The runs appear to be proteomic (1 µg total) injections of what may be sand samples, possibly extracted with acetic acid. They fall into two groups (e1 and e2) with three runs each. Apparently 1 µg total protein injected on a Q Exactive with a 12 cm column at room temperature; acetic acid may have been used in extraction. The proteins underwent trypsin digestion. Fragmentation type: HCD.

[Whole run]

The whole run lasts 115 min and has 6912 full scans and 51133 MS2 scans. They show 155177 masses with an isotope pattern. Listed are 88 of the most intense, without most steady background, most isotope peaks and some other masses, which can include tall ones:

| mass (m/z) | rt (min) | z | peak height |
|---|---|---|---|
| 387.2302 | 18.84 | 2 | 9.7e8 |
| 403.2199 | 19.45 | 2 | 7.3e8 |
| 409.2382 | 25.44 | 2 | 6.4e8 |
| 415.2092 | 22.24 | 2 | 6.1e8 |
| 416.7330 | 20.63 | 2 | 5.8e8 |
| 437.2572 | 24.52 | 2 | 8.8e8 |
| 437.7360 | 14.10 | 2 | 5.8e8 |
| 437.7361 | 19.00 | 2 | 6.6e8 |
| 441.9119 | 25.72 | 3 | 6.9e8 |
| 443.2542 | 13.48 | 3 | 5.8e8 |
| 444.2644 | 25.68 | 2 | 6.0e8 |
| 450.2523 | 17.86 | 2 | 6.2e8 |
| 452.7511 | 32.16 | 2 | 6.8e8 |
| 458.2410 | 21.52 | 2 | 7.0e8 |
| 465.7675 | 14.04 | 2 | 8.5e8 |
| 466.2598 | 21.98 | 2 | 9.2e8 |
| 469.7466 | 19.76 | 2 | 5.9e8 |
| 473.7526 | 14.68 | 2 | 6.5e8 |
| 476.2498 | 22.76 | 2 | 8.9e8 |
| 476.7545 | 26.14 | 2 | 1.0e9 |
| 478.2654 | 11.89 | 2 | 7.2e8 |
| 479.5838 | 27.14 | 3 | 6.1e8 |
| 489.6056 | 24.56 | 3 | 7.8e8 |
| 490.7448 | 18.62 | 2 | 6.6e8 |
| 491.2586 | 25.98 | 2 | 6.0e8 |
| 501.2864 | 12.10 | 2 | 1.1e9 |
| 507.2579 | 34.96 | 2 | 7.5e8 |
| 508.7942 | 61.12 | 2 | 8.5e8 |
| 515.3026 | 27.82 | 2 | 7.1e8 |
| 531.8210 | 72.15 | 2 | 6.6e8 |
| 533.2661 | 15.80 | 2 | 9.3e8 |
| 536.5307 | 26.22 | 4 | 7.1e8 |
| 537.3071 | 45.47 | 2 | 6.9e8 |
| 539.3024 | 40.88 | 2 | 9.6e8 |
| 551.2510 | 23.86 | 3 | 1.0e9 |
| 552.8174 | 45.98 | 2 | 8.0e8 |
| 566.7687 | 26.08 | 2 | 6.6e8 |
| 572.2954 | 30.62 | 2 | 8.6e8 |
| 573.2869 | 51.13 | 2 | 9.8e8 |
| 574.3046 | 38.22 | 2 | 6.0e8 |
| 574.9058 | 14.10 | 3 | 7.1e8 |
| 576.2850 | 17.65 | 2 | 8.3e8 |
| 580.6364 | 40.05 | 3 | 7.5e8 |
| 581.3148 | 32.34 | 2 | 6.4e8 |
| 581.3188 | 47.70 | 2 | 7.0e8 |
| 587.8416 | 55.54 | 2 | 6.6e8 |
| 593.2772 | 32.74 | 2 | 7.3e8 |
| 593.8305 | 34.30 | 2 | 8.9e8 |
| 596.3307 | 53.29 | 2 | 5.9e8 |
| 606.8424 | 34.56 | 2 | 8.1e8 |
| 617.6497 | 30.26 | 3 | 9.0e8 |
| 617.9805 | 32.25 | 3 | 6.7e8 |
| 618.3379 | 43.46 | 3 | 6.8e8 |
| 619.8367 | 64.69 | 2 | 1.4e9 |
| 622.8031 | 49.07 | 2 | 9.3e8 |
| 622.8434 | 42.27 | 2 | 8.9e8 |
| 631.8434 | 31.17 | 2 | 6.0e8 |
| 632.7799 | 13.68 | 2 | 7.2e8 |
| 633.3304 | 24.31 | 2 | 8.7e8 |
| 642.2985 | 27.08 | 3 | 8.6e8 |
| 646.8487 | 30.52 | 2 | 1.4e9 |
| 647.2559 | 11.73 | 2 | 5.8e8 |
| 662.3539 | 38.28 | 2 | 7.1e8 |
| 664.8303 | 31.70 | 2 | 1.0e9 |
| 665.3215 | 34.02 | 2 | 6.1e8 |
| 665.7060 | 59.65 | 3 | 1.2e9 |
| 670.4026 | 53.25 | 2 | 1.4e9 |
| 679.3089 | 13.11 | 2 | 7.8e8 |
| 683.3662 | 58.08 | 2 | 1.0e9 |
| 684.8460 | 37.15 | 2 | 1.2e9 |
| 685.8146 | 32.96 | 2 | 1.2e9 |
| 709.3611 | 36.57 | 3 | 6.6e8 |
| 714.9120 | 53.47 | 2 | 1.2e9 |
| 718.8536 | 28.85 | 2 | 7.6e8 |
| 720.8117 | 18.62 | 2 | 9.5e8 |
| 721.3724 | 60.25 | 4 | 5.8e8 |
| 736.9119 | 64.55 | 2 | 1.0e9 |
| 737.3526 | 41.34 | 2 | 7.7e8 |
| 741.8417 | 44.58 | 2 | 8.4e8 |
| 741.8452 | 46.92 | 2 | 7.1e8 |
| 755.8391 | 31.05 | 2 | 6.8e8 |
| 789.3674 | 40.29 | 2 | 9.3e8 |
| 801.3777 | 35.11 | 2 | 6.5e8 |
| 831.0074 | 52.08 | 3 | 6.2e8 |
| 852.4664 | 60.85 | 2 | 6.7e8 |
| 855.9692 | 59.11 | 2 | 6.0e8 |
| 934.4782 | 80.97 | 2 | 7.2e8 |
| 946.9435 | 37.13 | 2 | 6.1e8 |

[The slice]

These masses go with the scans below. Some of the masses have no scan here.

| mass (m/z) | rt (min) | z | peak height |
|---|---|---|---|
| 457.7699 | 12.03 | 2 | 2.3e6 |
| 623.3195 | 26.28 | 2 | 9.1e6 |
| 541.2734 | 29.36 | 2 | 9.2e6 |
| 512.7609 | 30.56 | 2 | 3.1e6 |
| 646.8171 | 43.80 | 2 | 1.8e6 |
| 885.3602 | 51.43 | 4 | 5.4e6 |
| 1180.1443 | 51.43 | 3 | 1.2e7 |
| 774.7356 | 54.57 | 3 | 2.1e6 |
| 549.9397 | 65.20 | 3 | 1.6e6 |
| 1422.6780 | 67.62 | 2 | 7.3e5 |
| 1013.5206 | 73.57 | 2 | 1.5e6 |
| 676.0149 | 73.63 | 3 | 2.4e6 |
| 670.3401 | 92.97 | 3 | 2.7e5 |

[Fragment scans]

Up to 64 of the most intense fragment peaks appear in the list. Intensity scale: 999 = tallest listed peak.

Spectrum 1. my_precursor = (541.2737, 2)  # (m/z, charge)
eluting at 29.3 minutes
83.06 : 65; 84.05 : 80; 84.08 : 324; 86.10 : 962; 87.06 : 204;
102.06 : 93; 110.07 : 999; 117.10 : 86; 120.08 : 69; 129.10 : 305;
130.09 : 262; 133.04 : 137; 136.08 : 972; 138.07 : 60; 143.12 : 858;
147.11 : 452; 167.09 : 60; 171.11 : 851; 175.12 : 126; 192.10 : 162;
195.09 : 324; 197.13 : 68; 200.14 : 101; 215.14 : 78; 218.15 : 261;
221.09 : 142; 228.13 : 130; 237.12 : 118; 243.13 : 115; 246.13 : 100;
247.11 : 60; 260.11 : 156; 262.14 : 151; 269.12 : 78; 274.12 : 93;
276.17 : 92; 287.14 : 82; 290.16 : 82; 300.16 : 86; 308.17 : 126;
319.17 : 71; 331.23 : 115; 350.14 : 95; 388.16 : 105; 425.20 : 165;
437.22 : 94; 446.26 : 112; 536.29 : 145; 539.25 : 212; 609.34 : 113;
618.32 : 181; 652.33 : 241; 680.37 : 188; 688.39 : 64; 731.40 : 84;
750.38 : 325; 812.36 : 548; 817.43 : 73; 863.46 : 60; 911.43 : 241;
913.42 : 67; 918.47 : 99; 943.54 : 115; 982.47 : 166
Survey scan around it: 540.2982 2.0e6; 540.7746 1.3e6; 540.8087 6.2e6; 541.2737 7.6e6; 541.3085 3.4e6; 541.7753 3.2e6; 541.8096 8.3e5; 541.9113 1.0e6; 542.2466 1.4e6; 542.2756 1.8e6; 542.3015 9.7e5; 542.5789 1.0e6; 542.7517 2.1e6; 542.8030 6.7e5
Peak annotations: {"84.08": "imm(K-NH3)", "86.10": "imm(L/I)", "87.06": "imm(N)", "129.10": "y_1-H2O+", "130.09": "y_1-NH3+", "133.04": "imm(C(cam))", "136.08": "imm(Y)", "143.12": "a_2+", "147.11": "y_1+", "171.11": "b_2+", "200.14": "int(LN-CO)", "228.13": "int(LN)", "246.13": "int(C[Carbamidomethyl]L-CO)", "260.11": "int(VC[Carbamidomethyl])", "262.14": "y_2+", "274.12": "int(C[Carbamidomethyl]L)", "388.16": "int(C[Carbamidomethyl]LN)", "425.20": "y_3+", "539.25": "y_4+", "652.33": "y_5+", "812.36": "y_6+", "911.43": "y_7+", "982.47": "y_8+"}
Candidate: VAVC[Carbamidomethyl]LNYDK
Match confidence: 0.99
Probably mixed in: HGIEVVDIAK/2 at m/z 540.81, with b_2+ 195.09, y_2+ 218.15, b_3+ 308.17, y_3+ 331.23, b_4+ 437.22, y_4+ 446.26, b_5+ 536.29, b_7+ 750.38, b_8+ 863.46, y_9+ 943.54

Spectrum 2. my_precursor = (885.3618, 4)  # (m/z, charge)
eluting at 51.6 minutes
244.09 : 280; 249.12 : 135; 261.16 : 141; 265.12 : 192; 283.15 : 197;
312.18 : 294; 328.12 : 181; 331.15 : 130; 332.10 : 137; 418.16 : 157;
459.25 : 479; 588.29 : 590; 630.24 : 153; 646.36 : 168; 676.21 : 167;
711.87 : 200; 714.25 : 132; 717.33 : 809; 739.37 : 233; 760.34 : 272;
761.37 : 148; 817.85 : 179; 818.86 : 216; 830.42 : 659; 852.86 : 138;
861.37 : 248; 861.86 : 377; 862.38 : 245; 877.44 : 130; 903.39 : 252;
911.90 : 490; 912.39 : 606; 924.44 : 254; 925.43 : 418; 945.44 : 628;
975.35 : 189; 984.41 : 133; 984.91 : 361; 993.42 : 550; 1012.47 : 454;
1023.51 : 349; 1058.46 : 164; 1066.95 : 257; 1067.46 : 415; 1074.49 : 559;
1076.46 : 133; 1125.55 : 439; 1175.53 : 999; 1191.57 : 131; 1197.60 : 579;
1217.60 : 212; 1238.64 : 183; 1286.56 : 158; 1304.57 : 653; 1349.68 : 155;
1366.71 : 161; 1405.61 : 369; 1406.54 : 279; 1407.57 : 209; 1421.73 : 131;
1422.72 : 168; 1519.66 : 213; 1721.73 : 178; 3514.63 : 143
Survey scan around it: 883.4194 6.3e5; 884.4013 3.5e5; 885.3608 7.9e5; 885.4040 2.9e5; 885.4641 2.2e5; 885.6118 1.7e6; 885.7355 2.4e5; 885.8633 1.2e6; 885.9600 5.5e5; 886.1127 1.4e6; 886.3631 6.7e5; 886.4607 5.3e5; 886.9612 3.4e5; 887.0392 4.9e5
Peak annotations: {"244.09": "int(NE)", "265.12": "int(YT)", "312.18": "y_2+", "331.15": "b_3+", "332.10": "int(C[Carbamidomethyl]GN)", "418.16": "int(TSDN)", "459.25": "y_3+", "588.29": "y_4+", "714.25": "b_7-NH3+", "717.33": "y_5+", "760.34": "y_12++", "817.85": "y_13++", "830.42": "y_6+", "852.86": "y_14-NH3++", "861.37": "y_14++", "911.90": "y_15++", "912.39": "y_15++ isotope", "945.44": "y_7+", "975.35": "b_9+", "984.41": "y_16-H2O++", "984.91": "y_16-NH3++", "993.42": "y_16++", "1058.46": "y_17-NH3++", "1066.95": "y_17++", "1067.46": "y_17++ isotope", "1074.49": "y_8+", "1175.53": "y_9+", "1286.56": "y_10-H2O+", "1304.57": "y_10+", "1405.61": "y_11+", "1519.66": "y_12+", "1721.73": "y_14+"}
Candidate: GLC[Carbamidomethyl]GNNDDESTNEFYTSDNTETEDIEEFHR
Match confidence: 0.99

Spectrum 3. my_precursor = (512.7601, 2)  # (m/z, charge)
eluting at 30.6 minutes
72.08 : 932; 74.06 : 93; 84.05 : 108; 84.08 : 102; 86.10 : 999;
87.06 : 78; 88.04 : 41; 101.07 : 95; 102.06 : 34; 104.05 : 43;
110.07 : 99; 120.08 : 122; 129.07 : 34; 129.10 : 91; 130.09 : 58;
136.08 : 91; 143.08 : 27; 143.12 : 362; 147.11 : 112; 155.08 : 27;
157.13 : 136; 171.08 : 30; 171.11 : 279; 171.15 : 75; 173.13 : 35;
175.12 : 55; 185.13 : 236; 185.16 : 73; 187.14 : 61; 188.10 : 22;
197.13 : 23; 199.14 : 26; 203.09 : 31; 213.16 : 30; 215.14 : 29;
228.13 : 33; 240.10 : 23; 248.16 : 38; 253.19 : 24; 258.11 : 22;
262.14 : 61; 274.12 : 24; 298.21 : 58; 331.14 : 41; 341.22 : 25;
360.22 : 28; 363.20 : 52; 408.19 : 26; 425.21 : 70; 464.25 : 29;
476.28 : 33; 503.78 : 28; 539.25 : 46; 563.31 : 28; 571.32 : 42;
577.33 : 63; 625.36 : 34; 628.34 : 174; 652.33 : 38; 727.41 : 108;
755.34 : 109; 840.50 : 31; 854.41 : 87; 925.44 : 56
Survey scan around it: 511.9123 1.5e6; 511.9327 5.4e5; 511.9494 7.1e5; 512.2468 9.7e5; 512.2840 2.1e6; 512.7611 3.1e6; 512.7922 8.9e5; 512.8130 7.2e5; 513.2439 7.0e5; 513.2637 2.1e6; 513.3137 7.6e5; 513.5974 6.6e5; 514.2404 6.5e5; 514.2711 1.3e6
Relative to scan 1, this peptide measures about 57.03 Da lighter. Recurring here: scan 1's b_2+, y_1+, y_2+, y_3+, y_4+ and y_5+. Moved by the same mass: that scan's y_6+ to 755.34, y_7+ to 854.41, y_8+ to 925.44.
Peak annotations: {"72.08": "imm(V)", "84.08": "imm(K-NH3)", "86.10": "imm(L/I)", "87.06": "imm(N)", "88.04": "imm(D)", "129.10": "y_1-H2O+", "130.09": "y_1-NH3+", "136.08": "imm(Y)", "143.12": "a_2+", "147.11": "y_1+", "171.11": "b_2+", "203.09": "int(VC)", "228.13": "int(LN)", "262.14": "y_2+", "274.12": "int(AVC)", "331.14": "int(CLN)", "425.21": "y_3+", "539.25": "y_4+", "652.33": "y_5+", "755.34": "y_6+", "854.41": "y_7+", "925.44": "y_8+"}
Candidate: VAVCLNYDK
Match confidence: 0.99

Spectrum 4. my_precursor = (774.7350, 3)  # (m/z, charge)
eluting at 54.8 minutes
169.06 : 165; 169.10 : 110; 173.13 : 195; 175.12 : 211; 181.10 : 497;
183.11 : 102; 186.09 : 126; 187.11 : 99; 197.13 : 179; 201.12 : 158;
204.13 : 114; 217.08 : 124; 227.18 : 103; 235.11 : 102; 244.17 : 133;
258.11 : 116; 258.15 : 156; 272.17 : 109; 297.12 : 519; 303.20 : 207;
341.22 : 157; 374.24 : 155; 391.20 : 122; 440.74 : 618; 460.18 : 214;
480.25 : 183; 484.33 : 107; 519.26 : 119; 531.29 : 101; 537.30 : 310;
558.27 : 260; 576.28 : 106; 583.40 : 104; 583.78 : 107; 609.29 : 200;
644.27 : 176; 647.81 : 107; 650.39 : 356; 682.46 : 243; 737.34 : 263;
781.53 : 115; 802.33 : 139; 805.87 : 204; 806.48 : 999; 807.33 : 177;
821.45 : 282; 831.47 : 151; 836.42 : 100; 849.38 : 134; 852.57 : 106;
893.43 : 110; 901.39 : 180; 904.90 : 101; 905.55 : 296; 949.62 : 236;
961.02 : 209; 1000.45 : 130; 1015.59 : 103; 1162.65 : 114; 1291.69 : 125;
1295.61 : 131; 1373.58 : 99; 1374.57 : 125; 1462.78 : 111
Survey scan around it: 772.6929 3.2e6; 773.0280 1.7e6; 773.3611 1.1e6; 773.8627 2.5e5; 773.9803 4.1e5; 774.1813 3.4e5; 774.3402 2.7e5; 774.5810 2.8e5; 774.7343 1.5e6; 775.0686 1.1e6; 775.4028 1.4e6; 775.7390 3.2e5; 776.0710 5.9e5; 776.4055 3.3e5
Peak annotations: {"175.12": "y_1+", "484.33": "y_4+", "583.40": "y_5+", "682.46": "y_6+", "781.53": "y_7+", "802.33": "b_6+", "852.57": "y_8+", "901.39": "b_7+", "949.62": "y_9+", "1000.45": "b_8+", "1373.58": "b_11+"}
Candidate: REEEEEVVEEDPAVVVPVLR
Match confidence: 0.90

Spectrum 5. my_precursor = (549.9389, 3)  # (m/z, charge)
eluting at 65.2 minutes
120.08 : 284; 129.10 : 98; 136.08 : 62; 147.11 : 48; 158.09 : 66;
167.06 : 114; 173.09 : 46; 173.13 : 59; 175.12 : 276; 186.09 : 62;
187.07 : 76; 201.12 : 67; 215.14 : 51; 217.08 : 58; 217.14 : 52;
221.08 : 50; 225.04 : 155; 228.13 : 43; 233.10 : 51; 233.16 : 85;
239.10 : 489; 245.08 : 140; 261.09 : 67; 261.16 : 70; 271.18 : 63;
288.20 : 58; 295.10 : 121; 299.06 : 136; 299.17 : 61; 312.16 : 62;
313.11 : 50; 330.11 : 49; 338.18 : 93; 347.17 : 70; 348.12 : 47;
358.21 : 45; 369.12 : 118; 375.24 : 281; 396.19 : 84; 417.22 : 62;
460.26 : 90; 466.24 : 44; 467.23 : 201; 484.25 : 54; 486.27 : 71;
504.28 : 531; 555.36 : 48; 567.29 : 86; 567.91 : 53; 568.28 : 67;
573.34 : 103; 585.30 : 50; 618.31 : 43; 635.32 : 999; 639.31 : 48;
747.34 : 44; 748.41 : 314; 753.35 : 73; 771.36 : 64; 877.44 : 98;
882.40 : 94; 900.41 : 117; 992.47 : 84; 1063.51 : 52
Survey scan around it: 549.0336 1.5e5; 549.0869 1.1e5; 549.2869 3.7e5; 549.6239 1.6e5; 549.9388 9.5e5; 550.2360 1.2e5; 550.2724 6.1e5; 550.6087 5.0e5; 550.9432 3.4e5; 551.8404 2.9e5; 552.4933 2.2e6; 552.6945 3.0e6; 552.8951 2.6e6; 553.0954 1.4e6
Peak annotations: {"158.09": "a_2+", "173.09": "int(AT)", "173.13": "int(SI-CO)", "175.12": "y_1+", "186.09": "b_2+", "187.07": "int(AD)", "201.12": "int(SI)", "217.08": "int(ES)", "228.13": "int(LN)", "233.10": "int(ME-CO)", "245.08": "int(DE)", "261.09": "int(ME)", "271.18": "a_3+", "288.20": "y_2+", "299.17": "b_3+", "330.11": "int(MES-H2O)", "348.12": "int(MES)", "358.21": "y_3-NH3+", "375.24": "y_3+", "396.19": "b_4-NH3+", "466.24": "b_5-H2O+", "467.23": "b_5-NH3+", "484.25": "b_5+", "486.27": "y_4-H2O+", "504.28": "y_4+", "567.29": "b_6-H2O+", "568.28": "b_6-NH3+", "585.30": "b_6+", "618.31": "y_11++", "635.32": "y_5+", "639.31": "b_7-NH3+", "748.41": "y_6+", "753.35": "b_8-H2O+", "771.36": "b_8+", "877.44": "y_7+", "882.40": "b_9-H2O+", "900.41": "b_9+", "992.47": "y_8+", "1063.51": "y_9+"}
Candidate: QGLNATADEIMESIR
Match confidence: 0.99

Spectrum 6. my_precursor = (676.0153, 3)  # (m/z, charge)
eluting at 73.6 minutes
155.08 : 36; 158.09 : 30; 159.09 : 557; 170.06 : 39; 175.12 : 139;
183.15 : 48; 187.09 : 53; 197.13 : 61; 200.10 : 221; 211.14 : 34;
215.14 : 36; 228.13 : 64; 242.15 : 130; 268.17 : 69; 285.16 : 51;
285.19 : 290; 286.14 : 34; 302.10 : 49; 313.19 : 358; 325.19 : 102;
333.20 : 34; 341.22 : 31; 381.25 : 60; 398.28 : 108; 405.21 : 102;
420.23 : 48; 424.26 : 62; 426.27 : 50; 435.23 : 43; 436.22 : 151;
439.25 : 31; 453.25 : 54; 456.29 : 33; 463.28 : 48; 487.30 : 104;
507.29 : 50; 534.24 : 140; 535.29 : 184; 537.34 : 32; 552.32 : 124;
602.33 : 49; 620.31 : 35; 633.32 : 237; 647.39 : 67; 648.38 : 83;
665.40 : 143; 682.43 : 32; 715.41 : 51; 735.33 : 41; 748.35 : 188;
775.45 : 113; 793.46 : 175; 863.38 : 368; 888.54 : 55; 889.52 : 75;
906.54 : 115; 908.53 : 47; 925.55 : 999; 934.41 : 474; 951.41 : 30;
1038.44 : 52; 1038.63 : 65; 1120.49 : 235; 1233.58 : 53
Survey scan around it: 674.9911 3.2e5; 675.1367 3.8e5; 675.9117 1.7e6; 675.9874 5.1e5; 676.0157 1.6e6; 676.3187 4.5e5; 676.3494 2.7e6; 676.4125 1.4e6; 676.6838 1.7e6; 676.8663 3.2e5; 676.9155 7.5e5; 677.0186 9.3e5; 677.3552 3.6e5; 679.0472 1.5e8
Peak annotations: {"158.09": "y_1-NH3+", "159.09": "imm(W)", "175.12": "y_1+", "197.13": "int(PV)", "228.13": "int(VQ)", "242.15": "int(LQ)", "302.10": "int(ADD)", "325.19": "b_3+", "341.22": "int(QVL)", "405.21": "y_3+", "424.26": "int(PVQV)", "435.23": "b_4-H2O+", "436.22": "b_4-NH3+", "453.25": "b_4+", "535.29": "b_5-NH3+", "537.34": "int(PVQVL)", "552.32": "b_5+", "633.32": "y_5+", "647.39": "b_6-H2O+", "648.38": "b_6-NH3+", "665.40": "b_6+", "748.35": "y_6+", "775.45": "b_7-H2O+", "793.46": "b_7+", "863.38": "y_7+", "888.54": "b_8-H2O+", "889.52": "b_8-NH3+", "906.54": "b_8+", "934.41": "y_8+", "1120.49": "y_9+", "1233.58": "y_10+"}
Candidate: QPVQVLQIWADDVETER
Match confidence: 0.99
Probably mixed in: AGALIPLLDLAQR/2 at m/z 675.91, with b_3+ 200.10, b_4+ 313.19, b_5+ 426.27, y_4+ 487.30, y_5+ 602.33, y_6+ 715.41, y_8+ 925.55, y_9+ 1038.63

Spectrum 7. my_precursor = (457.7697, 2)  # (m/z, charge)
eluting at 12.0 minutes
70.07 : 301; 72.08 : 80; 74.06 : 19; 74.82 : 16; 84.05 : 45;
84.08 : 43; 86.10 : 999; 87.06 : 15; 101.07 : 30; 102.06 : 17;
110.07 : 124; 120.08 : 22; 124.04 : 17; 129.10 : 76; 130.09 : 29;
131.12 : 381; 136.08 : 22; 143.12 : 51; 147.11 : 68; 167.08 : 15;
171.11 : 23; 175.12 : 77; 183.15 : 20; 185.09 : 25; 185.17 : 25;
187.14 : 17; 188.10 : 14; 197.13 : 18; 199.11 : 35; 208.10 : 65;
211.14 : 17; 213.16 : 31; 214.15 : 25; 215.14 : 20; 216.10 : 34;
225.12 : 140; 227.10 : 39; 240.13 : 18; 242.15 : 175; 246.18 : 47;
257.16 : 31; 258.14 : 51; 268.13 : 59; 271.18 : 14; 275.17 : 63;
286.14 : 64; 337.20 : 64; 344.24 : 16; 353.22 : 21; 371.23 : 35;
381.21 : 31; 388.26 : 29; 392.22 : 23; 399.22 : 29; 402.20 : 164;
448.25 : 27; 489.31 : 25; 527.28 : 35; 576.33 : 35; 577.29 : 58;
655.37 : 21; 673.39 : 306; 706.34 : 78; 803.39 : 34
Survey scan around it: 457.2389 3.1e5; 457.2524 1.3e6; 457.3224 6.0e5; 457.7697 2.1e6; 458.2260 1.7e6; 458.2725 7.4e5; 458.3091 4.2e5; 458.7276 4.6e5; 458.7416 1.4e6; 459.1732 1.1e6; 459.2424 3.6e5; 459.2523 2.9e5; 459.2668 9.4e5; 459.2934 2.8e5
Peak annotations: {"70.07": "imm(P)", "74.06": "imm(T)", "84.05": "imm(Q-NH3)", "84.08": "imm(K-NH3)", "86.10": "imm(L/I)", "101.07": "imm(Q)", "129.10": "y_1-H2O+", "130.09": "y_1-NH3+", "147.11": "y_1+", "167.08": "int(PS-H2O)", "185.09": "int(PS)", "187.14": "int(TI-CO)", "197.13": "int(TI-H2O)", "214.15": "a_2+", "215.14": "int(TI)", "225.12": "b_2-NH3+", "242.15": "b_2+", "257.16": "y_2-H2O+", "258.14": "y_2-NH3+", "268.13": "int(PST-H2O)", "275.17": "y_2+", "286.14": "int(PST)", "337.20": "y_6++", "371.23": "y_3-NH3+", "388.26": "y_3+", "392.22": "y_7-H2O++", "399.22": "int(PSTI)", "489.31": "y_4+", "527.28": "b_5+", "576.33": "y_5+", "655.37": "y_6-H2O+", "673.39": "y_6+"}
Candidate: LQPSTIQK
Match confidence: 0.99

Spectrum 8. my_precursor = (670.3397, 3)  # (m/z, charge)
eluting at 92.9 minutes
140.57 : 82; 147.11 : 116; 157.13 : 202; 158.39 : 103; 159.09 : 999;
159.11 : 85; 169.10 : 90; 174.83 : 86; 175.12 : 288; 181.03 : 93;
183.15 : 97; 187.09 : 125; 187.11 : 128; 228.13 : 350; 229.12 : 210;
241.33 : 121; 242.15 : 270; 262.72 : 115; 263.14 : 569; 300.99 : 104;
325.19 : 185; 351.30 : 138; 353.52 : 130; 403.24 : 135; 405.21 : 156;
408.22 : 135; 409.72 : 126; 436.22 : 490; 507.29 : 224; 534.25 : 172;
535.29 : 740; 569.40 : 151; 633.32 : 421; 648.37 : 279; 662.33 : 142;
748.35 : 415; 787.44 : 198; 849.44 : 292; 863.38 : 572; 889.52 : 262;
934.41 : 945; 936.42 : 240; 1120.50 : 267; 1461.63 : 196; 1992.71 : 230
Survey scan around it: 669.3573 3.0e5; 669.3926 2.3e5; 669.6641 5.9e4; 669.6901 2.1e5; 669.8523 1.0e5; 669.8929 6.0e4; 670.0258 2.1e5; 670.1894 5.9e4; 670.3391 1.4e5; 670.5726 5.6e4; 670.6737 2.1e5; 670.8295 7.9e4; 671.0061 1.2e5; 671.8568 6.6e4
Compared with scan 6, the neutral mass is about 17.03 Da lighter. Shared peaks include scan 6's y_1+, y_3+, y_5+, y_6+, y_7+, y_8+ and y_9+. Moved by the same mass: scan 6's b_4+ to 436.22, b_5+ to 535.29, b_6+ to 648.37, b_8+ to 889.52.
Peak annotations: {"159.09": "imm(W)", "175.12": "y_1+", "228.13": "int(VQ)", "229.12": "int(VE)", "242.15": "int(LQ)", "325.19": "int(PVQ)", "405.21": "y_3+", "436.22": "b_4+", "507.29": "a_5+", "534.25": "y_4+", "535.29": "b_5+", "633.32": "y_5+", "648.37": "b_6+", "748.35": "y_6+", "863.38": "y_7+", "889.52": "b_8+", "934.41": "y_8+", "1120.50": "y_9+"}
Candidate: [Gln->pyro-Glu]-QPVQVLQIWADDVETER
Match confidence: 0.99

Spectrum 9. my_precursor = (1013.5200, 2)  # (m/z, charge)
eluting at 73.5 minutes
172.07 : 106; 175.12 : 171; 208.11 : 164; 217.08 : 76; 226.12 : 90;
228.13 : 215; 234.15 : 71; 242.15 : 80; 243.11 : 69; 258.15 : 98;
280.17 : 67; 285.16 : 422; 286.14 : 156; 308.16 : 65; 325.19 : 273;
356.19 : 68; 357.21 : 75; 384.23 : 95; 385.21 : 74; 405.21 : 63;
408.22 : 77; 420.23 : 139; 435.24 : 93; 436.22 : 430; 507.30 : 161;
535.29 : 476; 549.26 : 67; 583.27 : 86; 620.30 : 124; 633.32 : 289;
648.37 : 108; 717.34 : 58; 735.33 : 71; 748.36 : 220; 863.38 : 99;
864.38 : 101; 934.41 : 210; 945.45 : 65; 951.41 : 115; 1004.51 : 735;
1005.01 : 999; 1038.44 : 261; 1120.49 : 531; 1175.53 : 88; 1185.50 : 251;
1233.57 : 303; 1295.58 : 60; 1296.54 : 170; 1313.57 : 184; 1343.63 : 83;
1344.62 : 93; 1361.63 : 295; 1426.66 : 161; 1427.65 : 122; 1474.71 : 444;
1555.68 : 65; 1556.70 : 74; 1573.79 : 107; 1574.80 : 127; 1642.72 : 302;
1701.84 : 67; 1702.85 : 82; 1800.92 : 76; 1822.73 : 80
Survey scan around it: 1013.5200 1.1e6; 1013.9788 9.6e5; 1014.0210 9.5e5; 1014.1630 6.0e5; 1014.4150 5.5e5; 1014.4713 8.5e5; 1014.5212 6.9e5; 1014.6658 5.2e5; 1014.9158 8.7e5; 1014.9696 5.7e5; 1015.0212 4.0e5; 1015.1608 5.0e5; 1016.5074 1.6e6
The same neutral mass as scan 6, in a different charge state and at about the same time. Recurring here: scan 6's y_1+, y_3+, y_5+, y_6+, y_7+, y_8+, y_9+ and y_10+.
Peak annotations: {"175.12": "y_1+", "208.11": "b_2-H2O+", "226.12": "b_2+", "228.13": "int(VQ)", "242.15": "int(LQ)", "308.16": "b_3-NH3+", "325.19": "b_3+", "405.21": "y_3+", "435.24": "b_4-H2O+", "436.22": "b_4-NH3+", "535.29": "b_5-NH3+", "633.32": "y_5+", "648.37": "b_6-NH3+", "748.36": "y_6+", "863.38": "y_7+", "934.41": "y_8+", "1004.51": "precursor-H2O++", "1005.01": "precursor-NH3++", "1120.49": "y_9+", "1233.57": "y_10+", "1343.63": "y_11-H2O+", "1344.62": "y_11-NH3+", "1361.63": "y_11+", "1474.71": "y_12+", "1573.79": "y_13+", "1574.80": "y_13+ isotope", "1701.84": "y_14+", "1702.85": "y_14+ isotope", "1800.92": "y_15+"}
Candidate: QPVQVLQIWADDVETER
Match confidence: 0.99
Probably mixed in: NGLVSEIQFSSEDAEWSK/2 at m/z 1013.47, with b_2+ 172.07, y_2+ 234.15, b_3+ 285.16, b_4+ 384.23, y_4+ 549.26, y_5+ 620.30, y_6+ 735.33, y_7+ 864.38, y_8+ 951.41, y_9+ 1038.44, y_10+ 1185.50, y_11+ 1313.57, y_13+ 1555.68, y_14+ 1642.72

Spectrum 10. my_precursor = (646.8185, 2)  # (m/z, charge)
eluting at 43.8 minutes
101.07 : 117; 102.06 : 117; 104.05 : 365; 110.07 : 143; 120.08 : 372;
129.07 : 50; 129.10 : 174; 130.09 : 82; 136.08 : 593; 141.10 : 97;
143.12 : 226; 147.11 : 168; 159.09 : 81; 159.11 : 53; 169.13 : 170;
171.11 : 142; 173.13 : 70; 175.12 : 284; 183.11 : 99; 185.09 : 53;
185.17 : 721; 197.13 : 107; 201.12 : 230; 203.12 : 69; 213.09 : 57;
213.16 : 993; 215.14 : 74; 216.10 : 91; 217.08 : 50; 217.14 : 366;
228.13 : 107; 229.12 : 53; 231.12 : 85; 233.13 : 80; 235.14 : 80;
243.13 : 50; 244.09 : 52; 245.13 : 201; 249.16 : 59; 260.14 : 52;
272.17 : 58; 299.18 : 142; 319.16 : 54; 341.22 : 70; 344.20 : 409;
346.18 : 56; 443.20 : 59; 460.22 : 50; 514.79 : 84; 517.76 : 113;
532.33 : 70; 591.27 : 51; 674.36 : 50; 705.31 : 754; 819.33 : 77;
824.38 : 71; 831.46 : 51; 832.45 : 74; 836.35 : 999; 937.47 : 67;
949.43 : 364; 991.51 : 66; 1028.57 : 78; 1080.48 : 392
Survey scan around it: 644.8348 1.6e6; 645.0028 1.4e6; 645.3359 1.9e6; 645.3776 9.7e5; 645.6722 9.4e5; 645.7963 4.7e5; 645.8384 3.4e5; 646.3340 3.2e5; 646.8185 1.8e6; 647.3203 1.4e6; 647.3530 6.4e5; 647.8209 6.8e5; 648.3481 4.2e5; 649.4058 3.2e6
Peak annotations: {"104.05": "imm(M)", "175.12": "y_1+", "185.17": "a_2+", "203.12": "int(VM-CO)", "213.16": "b_2+", "217.14": "int(MI-CO)", "231.12": "int(VM)", "245.13": "int(MI)", "344.20": "b_3+", "346.18": "y_3+", "443.20": "y_4-NH3+", "460.22": "y_4+", "591.27": "y_5+", "705.31": "y_7+", "819.33": "y_8-NH3+", "836.35": "y_8+", "949.43": "y_9+", "1080.48": "y_10+"}
Candidate: LVMIMGGMNGNR
Match confidence: 0.99

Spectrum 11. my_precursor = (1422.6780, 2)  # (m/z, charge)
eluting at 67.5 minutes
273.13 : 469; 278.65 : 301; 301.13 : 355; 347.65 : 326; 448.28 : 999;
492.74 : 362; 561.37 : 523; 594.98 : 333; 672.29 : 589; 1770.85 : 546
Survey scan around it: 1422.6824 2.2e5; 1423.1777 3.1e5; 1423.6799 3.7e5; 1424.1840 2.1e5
Peak annotations: {"273.13": "a_2+", "301.13": "b_2+", "448.28": "y_4+", "561.37": "y_5+", "672.29": "b_6+", "1770.85": "y_17+"}
Candidate: HYGAGWLSMANAGADTNGSQFFITTVK
Match confidence: 0.60
Alternatives: another sequence or form (prob. 0.40)

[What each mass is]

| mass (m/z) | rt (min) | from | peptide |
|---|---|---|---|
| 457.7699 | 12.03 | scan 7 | LQPSTIQK |
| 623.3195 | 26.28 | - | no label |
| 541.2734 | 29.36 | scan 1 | VAVC[Carbamidomethyl]LNYDK |
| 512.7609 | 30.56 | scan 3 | VAVCLNYDK |
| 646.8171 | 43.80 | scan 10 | LVMIMGGMNGNR |
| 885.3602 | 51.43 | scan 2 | GLC[Carbamidomethyl]GNNDDESTNEFYTSDNTETEDIEEFHR |
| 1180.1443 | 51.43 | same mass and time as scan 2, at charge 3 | GLC[Carbamidomethyl]GNNDDESTNEFYTSDNTETEDIEEFHR |
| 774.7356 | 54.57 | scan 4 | REEEEEVVEEDPAVVVPVLR |
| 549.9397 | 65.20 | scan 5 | QGLNATADEIMESIR |
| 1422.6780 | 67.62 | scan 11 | HYGAGWLSMANAGADTNGSQFFITTVK (uncertain) |
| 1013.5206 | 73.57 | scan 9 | QPVQVLQIWADDVETER |
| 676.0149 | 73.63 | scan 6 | QPVQVLQIWADDVETER |
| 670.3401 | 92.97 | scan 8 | [Gln->pyro-Glu]-QPVQVLQIWADDVETER |